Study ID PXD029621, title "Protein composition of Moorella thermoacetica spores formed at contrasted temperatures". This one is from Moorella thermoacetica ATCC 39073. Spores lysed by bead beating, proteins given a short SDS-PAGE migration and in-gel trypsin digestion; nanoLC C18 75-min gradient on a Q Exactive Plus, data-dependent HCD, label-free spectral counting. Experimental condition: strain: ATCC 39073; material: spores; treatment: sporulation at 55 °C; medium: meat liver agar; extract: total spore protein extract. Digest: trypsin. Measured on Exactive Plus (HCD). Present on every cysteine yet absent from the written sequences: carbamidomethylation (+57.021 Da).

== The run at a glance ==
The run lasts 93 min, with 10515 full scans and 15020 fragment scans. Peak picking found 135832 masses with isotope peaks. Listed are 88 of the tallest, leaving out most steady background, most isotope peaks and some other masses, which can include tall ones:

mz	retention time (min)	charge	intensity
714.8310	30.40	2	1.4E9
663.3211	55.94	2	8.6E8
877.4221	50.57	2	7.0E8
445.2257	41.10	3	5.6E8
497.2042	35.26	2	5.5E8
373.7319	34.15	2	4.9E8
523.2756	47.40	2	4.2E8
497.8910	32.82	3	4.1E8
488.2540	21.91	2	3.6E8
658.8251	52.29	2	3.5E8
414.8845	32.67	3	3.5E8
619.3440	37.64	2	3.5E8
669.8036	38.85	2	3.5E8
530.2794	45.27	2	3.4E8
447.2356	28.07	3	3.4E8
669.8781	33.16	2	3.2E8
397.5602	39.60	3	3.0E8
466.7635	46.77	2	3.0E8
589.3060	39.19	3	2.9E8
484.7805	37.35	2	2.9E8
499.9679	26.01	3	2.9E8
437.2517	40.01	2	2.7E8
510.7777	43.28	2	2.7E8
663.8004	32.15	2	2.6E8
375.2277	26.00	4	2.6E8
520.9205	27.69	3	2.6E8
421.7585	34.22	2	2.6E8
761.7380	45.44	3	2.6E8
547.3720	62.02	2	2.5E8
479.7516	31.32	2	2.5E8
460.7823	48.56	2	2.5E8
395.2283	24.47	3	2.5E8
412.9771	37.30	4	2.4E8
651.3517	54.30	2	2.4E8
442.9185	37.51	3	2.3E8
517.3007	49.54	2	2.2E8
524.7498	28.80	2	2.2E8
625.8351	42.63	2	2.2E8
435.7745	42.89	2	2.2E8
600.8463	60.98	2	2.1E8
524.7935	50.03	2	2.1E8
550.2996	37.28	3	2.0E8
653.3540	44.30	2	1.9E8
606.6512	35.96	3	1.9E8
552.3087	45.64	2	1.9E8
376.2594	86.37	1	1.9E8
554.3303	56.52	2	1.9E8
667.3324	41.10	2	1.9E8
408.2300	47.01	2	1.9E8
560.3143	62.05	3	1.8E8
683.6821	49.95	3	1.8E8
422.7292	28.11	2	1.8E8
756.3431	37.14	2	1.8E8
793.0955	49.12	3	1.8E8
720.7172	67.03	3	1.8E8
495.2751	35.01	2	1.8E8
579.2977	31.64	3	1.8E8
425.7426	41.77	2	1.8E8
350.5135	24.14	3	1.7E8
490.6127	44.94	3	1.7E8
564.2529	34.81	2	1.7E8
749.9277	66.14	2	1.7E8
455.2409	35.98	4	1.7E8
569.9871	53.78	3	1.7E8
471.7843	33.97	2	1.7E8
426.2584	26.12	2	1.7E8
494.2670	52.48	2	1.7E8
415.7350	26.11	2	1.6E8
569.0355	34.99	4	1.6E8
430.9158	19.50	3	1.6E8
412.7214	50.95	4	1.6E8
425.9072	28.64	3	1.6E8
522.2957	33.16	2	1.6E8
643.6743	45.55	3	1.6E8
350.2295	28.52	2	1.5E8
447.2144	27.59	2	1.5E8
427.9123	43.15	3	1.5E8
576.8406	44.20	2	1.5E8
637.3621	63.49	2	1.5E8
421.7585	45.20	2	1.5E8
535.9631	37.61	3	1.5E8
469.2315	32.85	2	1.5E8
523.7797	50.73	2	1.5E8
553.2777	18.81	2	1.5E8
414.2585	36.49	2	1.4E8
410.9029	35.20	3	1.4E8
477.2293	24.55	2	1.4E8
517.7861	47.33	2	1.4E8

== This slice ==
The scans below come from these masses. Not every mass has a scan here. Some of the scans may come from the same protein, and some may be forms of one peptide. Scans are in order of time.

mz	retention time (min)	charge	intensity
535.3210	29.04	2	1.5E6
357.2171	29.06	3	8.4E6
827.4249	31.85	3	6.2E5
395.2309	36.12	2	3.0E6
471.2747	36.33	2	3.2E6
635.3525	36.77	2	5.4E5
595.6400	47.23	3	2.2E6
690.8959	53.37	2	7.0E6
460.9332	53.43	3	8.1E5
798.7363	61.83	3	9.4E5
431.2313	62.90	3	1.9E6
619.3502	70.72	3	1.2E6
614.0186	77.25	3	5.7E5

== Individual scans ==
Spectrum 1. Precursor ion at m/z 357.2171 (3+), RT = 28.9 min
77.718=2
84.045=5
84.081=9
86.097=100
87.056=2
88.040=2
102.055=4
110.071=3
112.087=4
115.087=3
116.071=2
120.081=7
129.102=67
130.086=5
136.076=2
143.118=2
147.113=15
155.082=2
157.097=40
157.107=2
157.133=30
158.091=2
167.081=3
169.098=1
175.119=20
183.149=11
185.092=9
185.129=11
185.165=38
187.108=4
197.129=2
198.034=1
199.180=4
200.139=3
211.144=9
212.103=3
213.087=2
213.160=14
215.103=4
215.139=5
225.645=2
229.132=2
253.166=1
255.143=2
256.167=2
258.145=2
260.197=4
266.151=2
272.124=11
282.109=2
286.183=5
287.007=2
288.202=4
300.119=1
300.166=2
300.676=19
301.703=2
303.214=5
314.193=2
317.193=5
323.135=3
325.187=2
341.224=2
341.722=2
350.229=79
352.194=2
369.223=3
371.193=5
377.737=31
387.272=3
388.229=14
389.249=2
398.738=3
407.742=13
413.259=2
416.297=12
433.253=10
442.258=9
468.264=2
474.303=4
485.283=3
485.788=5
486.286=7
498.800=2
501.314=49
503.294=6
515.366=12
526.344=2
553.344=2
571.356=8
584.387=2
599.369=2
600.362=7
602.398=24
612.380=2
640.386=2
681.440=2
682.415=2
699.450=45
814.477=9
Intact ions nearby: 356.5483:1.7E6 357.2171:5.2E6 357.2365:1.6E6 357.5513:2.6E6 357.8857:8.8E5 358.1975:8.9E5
Assignment: VGVDPSVIRK (near certain, 99%)
Source protein: Redox-sensing transcriptional repressor Rex (rex, Q2RI01)
Fragment matches: y1+ = 147.113, y2+ = 303.214, y3+ = 416.297, y4+ = 515.366, y5+ = 602.398, y5++ = 301.703, y6+ = 699.450, y6++ = 350.229, y7+ = 814.477, y7++ = 407.742, y9++ = 485.788, b2+ = 157.097, b3+ = 256.167, b4+ = 371.193, y1-NH3+ = 130.086, y3-NH3++ = 200.139, y5-H2O+ = 584.387, y6-H2O+ = 681.440, y6-H2O++ = 341.224, y7-H2O++ = 398.738, a2+ = 129.102, int PS-H2O = 167.081, int SV-H2O = 169.098, int PS = 185.092, int VI-CO = 185.165, int SV = 187.108, int DP = 213.087, int VI = 213.160, int VD = 215.103, int GVD = 272.124, int DPS-H2O = 282.109, int DPS = 300.119, int PSVIR = 553.344, immonium K-NH3 = 84.081, immonium L/I = 86.097, immonium D = 88.040, immonium R-NH3 = 112.087

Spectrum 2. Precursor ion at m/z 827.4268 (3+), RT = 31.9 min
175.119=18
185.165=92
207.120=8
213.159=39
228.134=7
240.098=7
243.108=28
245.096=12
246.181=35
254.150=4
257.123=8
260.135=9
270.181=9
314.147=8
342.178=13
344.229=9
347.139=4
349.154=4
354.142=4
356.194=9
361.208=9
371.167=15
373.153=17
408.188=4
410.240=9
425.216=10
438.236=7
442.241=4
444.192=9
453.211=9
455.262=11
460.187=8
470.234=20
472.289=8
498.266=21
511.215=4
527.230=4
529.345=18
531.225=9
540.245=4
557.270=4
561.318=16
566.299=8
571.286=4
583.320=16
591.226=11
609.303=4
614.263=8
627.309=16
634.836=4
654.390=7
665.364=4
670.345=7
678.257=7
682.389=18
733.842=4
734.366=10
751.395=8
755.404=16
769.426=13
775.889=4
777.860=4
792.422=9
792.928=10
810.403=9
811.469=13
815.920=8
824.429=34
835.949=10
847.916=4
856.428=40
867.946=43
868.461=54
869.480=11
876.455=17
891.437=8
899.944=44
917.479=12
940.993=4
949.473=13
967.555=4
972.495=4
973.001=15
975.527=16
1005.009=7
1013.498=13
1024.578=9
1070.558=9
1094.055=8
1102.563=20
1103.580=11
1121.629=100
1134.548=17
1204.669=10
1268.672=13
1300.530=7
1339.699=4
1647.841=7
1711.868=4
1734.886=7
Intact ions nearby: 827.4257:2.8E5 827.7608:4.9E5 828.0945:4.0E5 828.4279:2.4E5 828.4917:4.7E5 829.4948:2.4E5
Assignment: LVGGQQVSPM[Oxidation]QAM[Oxidation]PGVIKEHDVK (near certain, 99%)
Source protein: Redox-sensing transcriptional repressor Rex (rex, Q2RI01)
Fragment matches: y2+ = 246.181, y3+ = 361.208, y4+ = 498.266, y5+ = 627.309, y6+ = 755.404, y8+ = 967.555, y9+ = 1024.578, y10+ = 1121.629, y10++ = 561.318, y11+ = 1268.672, y11++ = 634.836, y12+ = 1339.699, y15++ = 856.428, y16++ = 899.944, y17++ = 949.473, y21++ = 1134.548, b2+ = 213.159, b3+ = 270.181, b5+ = 455.262, b6+ = 583.320, b7+ = 682.389, b8+ = 769.426, b10+ = 1013.498, y5-H2O+ = 609.303, y11-CH4SO+ = 1204.669, y15-CH4SO+ = 1647.841, y15-CH4SO++ = 824.429, y15-NH3++ = 847.916, y16-CH4SO+ = 1734.886, y16-CH4SO++ = 867.946, y16-NH3++ = 891.437, y17-CH4SO++ = 917.479, y21-CH4SO++ = 1102.563, b5-NH3+ = 438.236, b7-NH3+ = 665.364, a2+ = 185.165, a7+ = 654.390, int QV = 228.134, int GGQ = 243.108, int PM[Oxidation] = 245.096, int PGV = 254.150, int QQ = 257.123, int GQQ = 314.147, int VGGQ = 342.178, int M[Oxidation]QA = 347.139, int QQV = 356.194, int GGQQ = 371.167, int PM[Oxidation]Q = 373.153, int PM[Oxidation]QA = 444.192, int SPM[Oxidation]Q = 460.187, int PM[Oxidation]QAM[Oxidation] = 591.226

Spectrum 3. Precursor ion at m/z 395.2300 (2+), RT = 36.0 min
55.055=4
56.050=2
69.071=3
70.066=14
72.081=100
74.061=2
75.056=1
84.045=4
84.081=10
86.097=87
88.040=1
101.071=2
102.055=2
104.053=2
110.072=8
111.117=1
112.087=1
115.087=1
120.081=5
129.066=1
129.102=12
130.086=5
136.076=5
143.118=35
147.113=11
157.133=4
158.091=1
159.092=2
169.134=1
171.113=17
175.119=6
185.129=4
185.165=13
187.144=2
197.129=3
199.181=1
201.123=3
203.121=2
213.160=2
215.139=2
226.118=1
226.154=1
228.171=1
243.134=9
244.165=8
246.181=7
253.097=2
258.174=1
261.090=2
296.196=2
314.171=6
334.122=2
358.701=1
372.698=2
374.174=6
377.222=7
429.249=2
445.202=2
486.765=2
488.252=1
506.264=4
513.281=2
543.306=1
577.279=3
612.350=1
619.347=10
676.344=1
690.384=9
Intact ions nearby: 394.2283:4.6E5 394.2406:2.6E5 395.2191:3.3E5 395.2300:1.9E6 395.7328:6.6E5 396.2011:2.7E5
Assignment: VALEMVK (near certain, 99%)
Source protein: Redox-sensing transcriptional repressor Rex (rex, Q2RI01)
Fragment matches: y1+ = 147.113, y2+ = 246.181, y3+ = 377.222, y4+ = 506.264, y5+ = 619.347, y6+ = 690.384, b2+ = 171.113, y1-H2O+ = 129.102, y1-NH3+ = 130.086, y2-H2O+ = 228.171, y4-H2O+ = 488.252, a2+ = 143.118, int AL-CO = 157.133, int AL = 185.129, int LE-CO = 215.139, int LE = 243.134, int EM = 261.090, int ALE = 314.171, int LEM = 374.174, immonium V = 72.081, immonium E-H2O = 84.045, immonium K-NH3 = 84.081, immonium L/I = 86.097, immonium E = 102.055, immonium M = 104.053

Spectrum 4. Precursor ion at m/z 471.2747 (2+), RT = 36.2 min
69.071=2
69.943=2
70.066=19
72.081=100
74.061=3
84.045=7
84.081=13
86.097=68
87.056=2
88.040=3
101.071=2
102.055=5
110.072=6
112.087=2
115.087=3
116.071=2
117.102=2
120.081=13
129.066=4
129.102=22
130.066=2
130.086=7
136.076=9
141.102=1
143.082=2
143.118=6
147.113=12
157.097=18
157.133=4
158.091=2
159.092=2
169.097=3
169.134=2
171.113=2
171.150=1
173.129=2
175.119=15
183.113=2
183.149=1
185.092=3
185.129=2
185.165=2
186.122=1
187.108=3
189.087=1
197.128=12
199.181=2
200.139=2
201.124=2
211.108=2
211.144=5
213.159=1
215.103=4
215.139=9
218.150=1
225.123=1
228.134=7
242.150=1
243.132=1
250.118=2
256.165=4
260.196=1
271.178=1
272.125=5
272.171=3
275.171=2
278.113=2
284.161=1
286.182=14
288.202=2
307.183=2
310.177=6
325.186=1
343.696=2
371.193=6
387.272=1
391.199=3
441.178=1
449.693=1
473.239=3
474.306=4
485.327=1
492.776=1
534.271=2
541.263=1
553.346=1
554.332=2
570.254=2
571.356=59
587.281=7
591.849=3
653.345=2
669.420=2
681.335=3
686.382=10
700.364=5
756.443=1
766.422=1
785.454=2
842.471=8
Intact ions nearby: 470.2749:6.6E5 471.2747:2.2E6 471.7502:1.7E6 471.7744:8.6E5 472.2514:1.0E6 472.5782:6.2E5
Against scan 1, the neutral mass is about 128.09 Da lighter. Shared peaks include scan 1's b2+, b3+ and b4+. Moved by the same mass: that scan's y2+ to 175.119 (y1+ here), y3+ to 288.202 (y2+ here), y4+ to 387.272 (y3+ here), y5+ to 474.306 (y4+ here), y6+ to 571.356 (y5+ here).
Assignment: VGVDPSVIR (near certain, 99%)
Source protein: Redox-sensing transcriptional repressor Rex (rex, Q2RI01)
Fragment matches: y1+ = 175.119, y2+ = 288.202, y3+ = 387.272, y4+ = 474.306, y5+ = 571.356, y5++ = 286.182, y6+ = 686.382, y6++ = 343.696, y7+ = 785.454, y8+ = 842.471, b2+ = 157.097, b3+ = 256.165, b4+ = 371.193, y1-NH3+ = 158.091, y2-NH3+ = 271.178, y5-H2O+ = 553.346, y5-NH3+ = 554.332, a2+ = 129.102, int SV-H2O = 169.097, int PS = 185.092, int VI-CO = 185.165, int SV = 187.108, int VI = 213.159, int VD = 215.103, int GVD = 272.125, int PSV = 284.161, immonium P = 70.066, immonium V = 72.081, immonium L/I = 86.097, immonium D = 88.040, immonium R-NH3 = 112.087

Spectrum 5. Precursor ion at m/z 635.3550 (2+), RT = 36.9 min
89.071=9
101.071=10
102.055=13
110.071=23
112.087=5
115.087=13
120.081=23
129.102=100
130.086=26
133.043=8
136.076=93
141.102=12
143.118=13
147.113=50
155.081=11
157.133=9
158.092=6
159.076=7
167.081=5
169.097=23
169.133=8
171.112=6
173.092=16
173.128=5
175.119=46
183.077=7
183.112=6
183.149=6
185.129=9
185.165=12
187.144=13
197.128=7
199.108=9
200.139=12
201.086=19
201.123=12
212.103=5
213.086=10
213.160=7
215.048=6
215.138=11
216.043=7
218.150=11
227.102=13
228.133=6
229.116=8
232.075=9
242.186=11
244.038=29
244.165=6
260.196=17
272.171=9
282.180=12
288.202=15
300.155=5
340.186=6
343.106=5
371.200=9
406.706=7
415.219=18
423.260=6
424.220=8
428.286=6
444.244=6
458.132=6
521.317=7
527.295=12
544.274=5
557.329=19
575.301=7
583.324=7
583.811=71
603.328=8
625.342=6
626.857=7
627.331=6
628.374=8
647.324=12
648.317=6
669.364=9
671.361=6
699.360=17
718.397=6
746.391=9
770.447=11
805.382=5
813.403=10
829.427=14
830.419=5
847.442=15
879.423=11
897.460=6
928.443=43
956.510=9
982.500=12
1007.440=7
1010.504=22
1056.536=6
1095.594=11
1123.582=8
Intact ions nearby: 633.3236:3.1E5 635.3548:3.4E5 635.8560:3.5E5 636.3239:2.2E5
Assignment: RGVGYNVTYLK (toss-up, 60%) / another sequence or form (toss-up, 40%)
Source protein: Redox-sensing transcriptional repressor Rex (rex, Q2RI01), if the peptide is right
Fragment matches: y1+ = 147.113, y2+ = 260.196, y3+ = 423.260, b6+ = 647.324, b7+ = 746.391, b8+ = 847.442, b8++ = 424.220, b9+ = 1010.504, b10+ = 1123.582, y1-H2O+ = 129.102, y1-NH3+ = 130.086, y2-H2O+ = 242.186, b8-H2O+ = 829.427, b8-NH3+ = 830.419, b8-H2O++ = 415.219, a7+ = 718.397, a10+ = 1095.594, immonium R-NH3 = 112.087, immonium Y = 136.076

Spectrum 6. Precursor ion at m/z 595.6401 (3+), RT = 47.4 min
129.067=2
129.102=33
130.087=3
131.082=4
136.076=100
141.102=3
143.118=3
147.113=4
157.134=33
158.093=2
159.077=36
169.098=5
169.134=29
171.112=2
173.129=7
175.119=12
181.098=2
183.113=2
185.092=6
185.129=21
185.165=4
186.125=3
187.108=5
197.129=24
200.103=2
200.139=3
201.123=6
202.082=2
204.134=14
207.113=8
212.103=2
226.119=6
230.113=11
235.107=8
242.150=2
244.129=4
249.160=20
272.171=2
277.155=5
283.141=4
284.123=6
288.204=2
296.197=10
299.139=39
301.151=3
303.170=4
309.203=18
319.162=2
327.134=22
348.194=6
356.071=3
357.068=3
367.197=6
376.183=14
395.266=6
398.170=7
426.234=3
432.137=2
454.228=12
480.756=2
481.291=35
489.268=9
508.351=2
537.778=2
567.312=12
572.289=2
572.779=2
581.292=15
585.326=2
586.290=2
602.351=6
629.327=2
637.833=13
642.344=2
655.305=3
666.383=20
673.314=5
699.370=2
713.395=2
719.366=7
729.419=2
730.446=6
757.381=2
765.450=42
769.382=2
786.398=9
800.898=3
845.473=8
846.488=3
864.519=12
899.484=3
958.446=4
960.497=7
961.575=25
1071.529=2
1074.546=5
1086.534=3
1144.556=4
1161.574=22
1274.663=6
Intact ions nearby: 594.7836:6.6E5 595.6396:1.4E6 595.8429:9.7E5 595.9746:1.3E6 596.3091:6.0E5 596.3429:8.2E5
Assignment: LAYYISNDDKLIGDKG (near certain, 99%)
Source protein: Redox-sensing transcriptional repressor Rex (rex, Q2RI01)
Fragment matches: y2+ = 204.134, y3+ = 319.162, y4+ = 376.183, y5+ = 489.268, y6+ = 602.351, y7+ = 730.446, y8+ = 845.473, y9+ = 960.497, y9++ = 480.756, y10+ = 1074.546, y10++ = 537.778, y11+ = 1161.574, y11++ = 581.292, y12+ = 1274.663, y12++ = 637.833, y13++ = 719.366, y14++ = 800.898, b2+ = 185.129, b3+ = 348.194, y2-H2O+ = 186.125, y2-NH3+ = 187.108, y3-H2O+ = 301.151, y6-NH3+ = 585.326, y11-NH3+ = 1144.556, y11-H2O++ = 572.289, y11-NH3++ = 572.779, y12-NH3++ = 629.327, a2+ = 157.134, int AYY = 398.170, int SNDD = 432.137, immonium Y = 136.076
Another precursor seems to contribute: TGAPVVVLSYGK [z=2] - y1+ = 147.113, b2+ = 159.077, b3+ = 230.113, y3+ = 367.197, b5+ = 426.234, y4+ = 454.228, y5+ = 567.312, y6+ = 666.383, y7+ = 765.450, y8+ = 864.519, y9+ = 961.575

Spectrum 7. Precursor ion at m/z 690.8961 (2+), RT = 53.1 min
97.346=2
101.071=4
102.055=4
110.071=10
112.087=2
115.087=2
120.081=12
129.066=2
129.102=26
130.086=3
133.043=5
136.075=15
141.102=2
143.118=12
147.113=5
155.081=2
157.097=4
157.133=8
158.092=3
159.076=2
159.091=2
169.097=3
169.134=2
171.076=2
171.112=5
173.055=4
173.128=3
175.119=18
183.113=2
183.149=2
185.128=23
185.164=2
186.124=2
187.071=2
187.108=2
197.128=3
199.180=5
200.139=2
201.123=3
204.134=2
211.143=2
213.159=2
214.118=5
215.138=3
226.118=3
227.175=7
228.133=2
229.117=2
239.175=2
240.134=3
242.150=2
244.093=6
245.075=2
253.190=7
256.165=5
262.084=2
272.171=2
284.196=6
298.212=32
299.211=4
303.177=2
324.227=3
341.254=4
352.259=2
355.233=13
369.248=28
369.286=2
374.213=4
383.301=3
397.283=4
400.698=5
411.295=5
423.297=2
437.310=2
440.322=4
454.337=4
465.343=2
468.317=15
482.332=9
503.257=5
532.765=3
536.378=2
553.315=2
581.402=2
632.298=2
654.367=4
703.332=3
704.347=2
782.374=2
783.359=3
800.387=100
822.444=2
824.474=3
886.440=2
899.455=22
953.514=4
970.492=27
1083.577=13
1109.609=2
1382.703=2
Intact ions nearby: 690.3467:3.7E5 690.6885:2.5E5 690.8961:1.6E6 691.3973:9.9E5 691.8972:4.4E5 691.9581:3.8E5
Assignment: LAILAVPAEEAQR (near certain, 99%)
Source protein: Redox-sensing transcriptional repressor Rex (rex, Q2RI01)
Fragment matches: y1+ = 175.119, y2+ = 303.177, y3+ = 374.213, y4+ = 503.257, y5+ = 632.298, y6+ = 703.332, y7+ = 800.387, y7++ = 400.698, y8+ = 899.455, y9+ = 970.492, y10+ = 1083.577, b2+ = 185.128, b3+ = 298.212, b4+ = 411.295, b5+ = 482.332, b6+ = 581.402, y1-NH3+ = 158.092, y7-H2O+ = 782.374, y7-NH3+ = 783.359, a2+ = 157.133, a4+ = 383.301, a5+ = 454.337, int PA-CO = 141.102, int AV-CO = 143.118, int PA = 169.097, int VP-CO = 169.134, int AV = 171.112, int VP = 197.128, int IL-CO = 199.180, int IL = 227.175, int LAV = 284.196, int AILA = 369.248, int ILAV = 397.283, immonium Q = 101.071, immonium E = 102.055, immonium R-NH3 = 112.087

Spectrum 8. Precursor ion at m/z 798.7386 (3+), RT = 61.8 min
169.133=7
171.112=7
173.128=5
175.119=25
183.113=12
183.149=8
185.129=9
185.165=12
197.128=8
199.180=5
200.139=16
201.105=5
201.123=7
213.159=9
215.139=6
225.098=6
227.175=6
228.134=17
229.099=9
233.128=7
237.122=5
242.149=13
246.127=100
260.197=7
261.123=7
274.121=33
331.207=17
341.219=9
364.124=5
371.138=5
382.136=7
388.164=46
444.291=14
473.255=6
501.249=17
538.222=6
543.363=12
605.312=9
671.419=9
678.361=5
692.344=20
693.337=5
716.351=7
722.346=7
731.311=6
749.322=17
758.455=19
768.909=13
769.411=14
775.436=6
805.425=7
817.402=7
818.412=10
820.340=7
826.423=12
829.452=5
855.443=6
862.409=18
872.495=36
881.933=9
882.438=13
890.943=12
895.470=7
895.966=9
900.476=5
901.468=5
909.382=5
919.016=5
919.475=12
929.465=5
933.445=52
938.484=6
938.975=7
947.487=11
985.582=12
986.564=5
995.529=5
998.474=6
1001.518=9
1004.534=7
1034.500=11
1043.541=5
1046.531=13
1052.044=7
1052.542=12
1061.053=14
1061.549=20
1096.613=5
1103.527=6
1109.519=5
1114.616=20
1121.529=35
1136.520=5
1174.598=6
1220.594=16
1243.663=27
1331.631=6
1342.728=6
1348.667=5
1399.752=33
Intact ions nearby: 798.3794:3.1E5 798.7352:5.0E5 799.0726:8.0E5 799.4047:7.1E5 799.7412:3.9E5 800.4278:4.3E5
Assignment: CLNLIEDHGVEEINSQVLGVR (near certain, 99%)
Source protein: Redox-sensing transcriptional repressor Rex (rex, Q2RI01)
Fragment matches: y1+ = 175.119, y3+ = 331.207, y4+ = 444.291, y5+ = 543.363, y6+ = 671.419, y7+ = 758.455, y8+ = 872.495, y9+ = 985.582, y10+ = 1114.616, y11+ = 1243.663, y12+ = 1342.728, y13+ = 1399.752, y14++ = 768.909, y15++ = 826.423, y16++ = 890.943, y17++ = 947.487, y19++ = 1061.053, b2+ = 274.121, b3+ = 388.164, b4+ = 501.249, y10-H2O+ = 1096.613, y16-H2O++ = 881.933, y16-NH3++ = 882.438, y17-H2O++ = 938.484, y17-NH3++ = 938.975, y19-H2O++ = 1052.044, y19-NH3++ = 1052.542, b3-NH3+ = 371.138, a2+ = 246.127, a4+ = 473.255, int LG = 171.112, int VL-CO = 185.165, int LI-CO = 199.180, int LN-CO = 200.139, int VL = 213.159, int LI = 227.175, int LN = 228.134, int LNL = 341.219, int EDH-H2O = 364.124, int EDH = 382.136, y14++ 13C = 769.411, y19++ 13C = 1061.549

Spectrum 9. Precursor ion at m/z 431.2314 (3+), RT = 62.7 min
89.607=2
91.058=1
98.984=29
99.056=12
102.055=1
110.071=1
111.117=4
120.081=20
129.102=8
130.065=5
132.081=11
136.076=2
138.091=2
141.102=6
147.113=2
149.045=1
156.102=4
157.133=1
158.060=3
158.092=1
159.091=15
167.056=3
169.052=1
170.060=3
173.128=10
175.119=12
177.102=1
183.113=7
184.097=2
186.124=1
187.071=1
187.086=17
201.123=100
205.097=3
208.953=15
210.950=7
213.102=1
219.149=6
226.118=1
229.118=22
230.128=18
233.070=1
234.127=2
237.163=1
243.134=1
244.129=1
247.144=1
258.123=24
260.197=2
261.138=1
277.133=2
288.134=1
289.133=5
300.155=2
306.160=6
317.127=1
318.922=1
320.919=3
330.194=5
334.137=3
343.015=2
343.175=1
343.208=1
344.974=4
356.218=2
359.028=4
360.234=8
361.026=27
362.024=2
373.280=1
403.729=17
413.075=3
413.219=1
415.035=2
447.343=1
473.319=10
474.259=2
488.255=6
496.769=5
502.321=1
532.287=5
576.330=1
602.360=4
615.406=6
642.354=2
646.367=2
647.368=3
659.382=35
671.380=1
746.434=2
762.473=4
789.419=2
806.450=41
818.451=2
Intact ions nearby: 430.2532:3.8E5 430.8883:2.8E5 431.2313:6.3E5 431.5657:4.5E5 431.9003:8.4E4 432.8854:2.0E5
Assignment: DLAWFGELGKR (near certain, 99%)
Source protein: Redox-sensing transcriptional repressor Rex (rex, Q2RI01)
Fragment matches: y1+ = 175.119, y3+ = 360.234, y4+ = 473.319, y4++ = 237.163, y5+ = 602.360, y6+ = 659.382, y6++ = 330.194, y7+ = 806.450, y7++ = 403.729, y8++ = 496.769, y9++ = 532.287, b2+ = 229.118, b3+ = 300.155, y1-NH3+ = 158.092, y3-NH3+ = 343.208, y6-NH3+ = 642.354, y7-NH3+ = 789.419, y8-NH3++ = 488.255, a2+ = 201.123, int FG-CO = 177.102, int GK = 186.124, int GE = 187.071, int FG = 205.097, int AW-CO = 230.128, int EL = 243.134, int AW = 258.123, int FGE = 334.137, immonium E = 102.055, immonium F = 120.081, immonium W = 159.091

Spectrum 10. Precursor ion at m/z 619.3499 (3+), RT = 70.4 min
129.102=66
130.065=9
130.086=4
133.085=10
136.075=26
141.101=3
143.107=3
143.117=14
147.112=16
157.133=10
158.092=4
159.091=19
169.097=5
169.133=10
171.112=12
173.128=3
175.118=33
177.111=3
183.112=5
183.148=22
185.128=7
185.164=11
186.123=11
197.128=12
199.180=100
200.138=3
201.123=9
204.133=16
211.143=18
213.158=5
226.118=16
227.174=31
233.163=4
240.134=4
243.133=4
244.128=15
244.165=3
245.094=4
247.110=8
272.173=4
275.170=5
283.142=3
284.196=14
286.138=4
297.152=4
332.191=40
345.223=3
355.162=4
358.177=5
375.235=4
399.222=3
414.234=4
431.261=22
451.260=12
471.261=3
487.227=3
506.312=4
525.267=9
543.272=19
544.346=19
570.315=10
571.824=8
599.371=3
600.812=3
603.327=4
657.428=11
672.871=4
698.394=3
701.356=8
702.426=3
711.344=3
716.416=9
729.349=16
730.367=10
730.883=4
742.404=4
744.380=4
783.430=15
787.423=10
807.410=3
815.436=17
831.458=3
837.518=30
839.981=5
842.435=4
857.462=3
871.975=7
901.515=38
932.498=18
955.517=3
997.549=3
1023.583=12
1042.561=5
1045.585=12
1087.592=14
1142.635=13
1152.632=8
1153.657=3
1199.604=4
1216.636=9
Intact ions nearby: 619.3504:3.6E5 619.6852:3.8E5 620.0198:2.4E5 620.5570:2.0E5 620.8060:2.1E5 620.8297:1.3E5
Assignment: ILGLDKEWPM[Oxidation]ILVGAGK (near certain, 99%)
Source protein: Redox-sensing transcriptional repressor Rex (rex, Q2RI01)
Fragment matches: y1+ = 147.112, y2+ = 204.133, y3+ = 275.170, y4+ = 332.191, y5+ = 431.261, y6+ = 544.346, y7+ = 657.428, y9+ = 901.515, y9++ = 451.260, y10+ = 1087.592, y11+ = 1216.636, y12++ = 672.871, y15++ = 815.436, y16++ = 871.975, b2+ = 227.174, b3+ = 284.196, b8+ = 955.517, b10+ = 1199.604, y1-H2O+ = 129.102, y1-NH3+ = 130.086, y2-H2O+ = 186.123, y5-NH3+ = 414.234, y9-CH4SO+ = 837.518, y11-CH4SO+ = 1152.632, y15-CH4SO++ = 783.430, y16-CH4SO++ = 839.981, a2+ = 199.180, int GLD = 286.138, int PM[Oxidation]I = 358.177, int LGLD = 399.222, int PM[Oxidation]IL = 471.261, immonium W = 159.091

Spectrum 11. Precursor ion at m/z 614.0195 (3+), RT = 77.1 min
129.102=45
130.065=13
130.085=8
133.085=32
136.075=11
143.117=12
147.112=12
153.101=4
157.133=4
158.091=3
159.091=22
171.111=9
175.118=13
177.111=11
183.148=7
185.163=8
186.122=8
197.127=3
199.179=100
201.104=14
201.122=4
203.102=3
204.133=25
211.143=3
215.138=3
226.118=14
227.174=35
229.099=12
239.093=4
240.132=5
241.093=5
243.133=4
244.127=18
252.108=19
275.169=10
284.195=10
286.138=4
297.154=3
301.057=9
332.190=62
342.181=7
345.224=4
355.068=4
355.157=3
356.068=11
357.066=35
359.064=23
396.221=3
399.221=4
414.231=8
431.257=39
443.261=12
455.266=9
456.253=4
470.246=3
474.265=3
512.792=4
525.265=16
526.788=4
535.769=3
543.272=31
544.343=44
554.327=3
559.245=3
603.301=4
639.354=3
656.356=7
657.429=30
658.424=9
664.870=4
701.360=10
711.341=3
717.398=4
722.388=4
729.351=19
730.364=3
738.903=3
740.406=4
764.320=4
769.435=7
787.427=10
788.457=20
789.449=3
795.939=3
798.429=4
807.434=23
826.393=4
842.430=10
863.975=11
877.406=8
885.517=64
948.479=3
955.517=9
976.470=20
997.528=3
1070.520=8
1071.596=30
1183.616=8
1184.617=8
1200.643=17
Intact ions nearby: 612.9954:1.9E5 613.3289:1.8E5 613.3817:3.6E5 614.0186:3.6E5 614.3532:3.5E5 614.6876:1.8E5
Compared with scan 10, the neutral mass is about 15.99 Da lighter. Recurring here: scan 10's b8+, y1+, y2+, y3+, y4+, y5+, y6+ and y7+. Moved by the same mass, divided by the ion's charge: that scan's b10+ to 1183.616, y9+ to 885.517, y9++ to 443.261, y10+ to 1071.596, y11+ to 1200.643.
Assignment: ILGLDKEWPMILVGAGK (near certain, 99%)
Source protein: Redox-sensing transcriptional repressor Rex (rex, Q2RI01)
Fragment matches: y1+ = 147.112, y2+ = 204.133, y3+ = 275.169, y4+ = 332.190, y5+ = 431.257, y6+ = 544.343, y7+ = 657.429, y8+ = 788.457, y9+ = 885.517, y9++ = 443.261, y10+ = 1071.596, y11+ = 1200.643, y12++ = 664.870, y13++ = 722.388, y15++ = 807.434, y16++ = 863.975, b2+ = 227.174, b3+ = 284.195, b7+ = 769.435, b8+ = 955.517, b9++ = 526.788, b10+ = 1183.616, y1-H2O+ = 129.102, y1-NH3+ = 130.085, y2-H2O+ = 186.122, y5-NH3+ = 414.231, y12-NH3++ = 656.356, y15-H2O++ = 798.429, a2+ = 199.179, int LG-CO = 143.117, int LG = 171.111, int PM-CO = 201.104, int PM = 229.099, int DK = 244.127, int GLD = 286.138, int PMI = 342.181, int LGLD = 399.221, int PMIL = 455.266, int DKEW = 559.245, immonium W = 159.091, b10+ 13C = 1184.617

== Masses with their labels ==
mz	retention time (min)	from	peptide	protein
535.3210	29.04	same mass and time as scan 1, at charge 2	VGVDPSVIRK	rex
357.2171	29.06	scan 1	VGVDPSVIRK	rex
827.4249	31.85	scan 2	LVGGQQVSPM[Oxidation]QAM[Oxidation]PGVIKEHDVK	rex
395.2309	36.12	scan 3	VALEMVK	rex
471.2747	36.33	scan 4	VGVDPSVIR	rex
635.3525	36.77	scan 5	RGVGYNVTYLK (uncertain)	rex, if the peptide is right
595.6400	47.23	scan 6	LAYYISNDDKLIGDKG	rex
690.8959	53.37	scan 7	LAILAVPAEEAQR	rex
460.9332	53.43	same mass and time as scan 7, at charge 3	LAILAVPAEEAQR	rex
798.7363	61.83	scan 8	CLNLIEDHGVEEINSQVLGVR	rex
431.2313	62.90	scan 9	DLAWFGELGKR	rex
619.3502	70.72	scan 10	ILGLDKEWPM[Oxidation]ILVGAGK	rex
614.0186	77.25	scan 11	ILGLDKEWPMILVGAGK	rex

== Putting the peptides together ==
- Scans 1, 2, 3, 4, 6, 7, 8, 9, 10 and 11: 9 peptides of Redox-sensing transcriptional repressor Rex (rex, Q2RI01). These scans cover residues 26-67, 83-99, 131-173 and 207-222 of its 222 residues. Scan 5 may belong here too.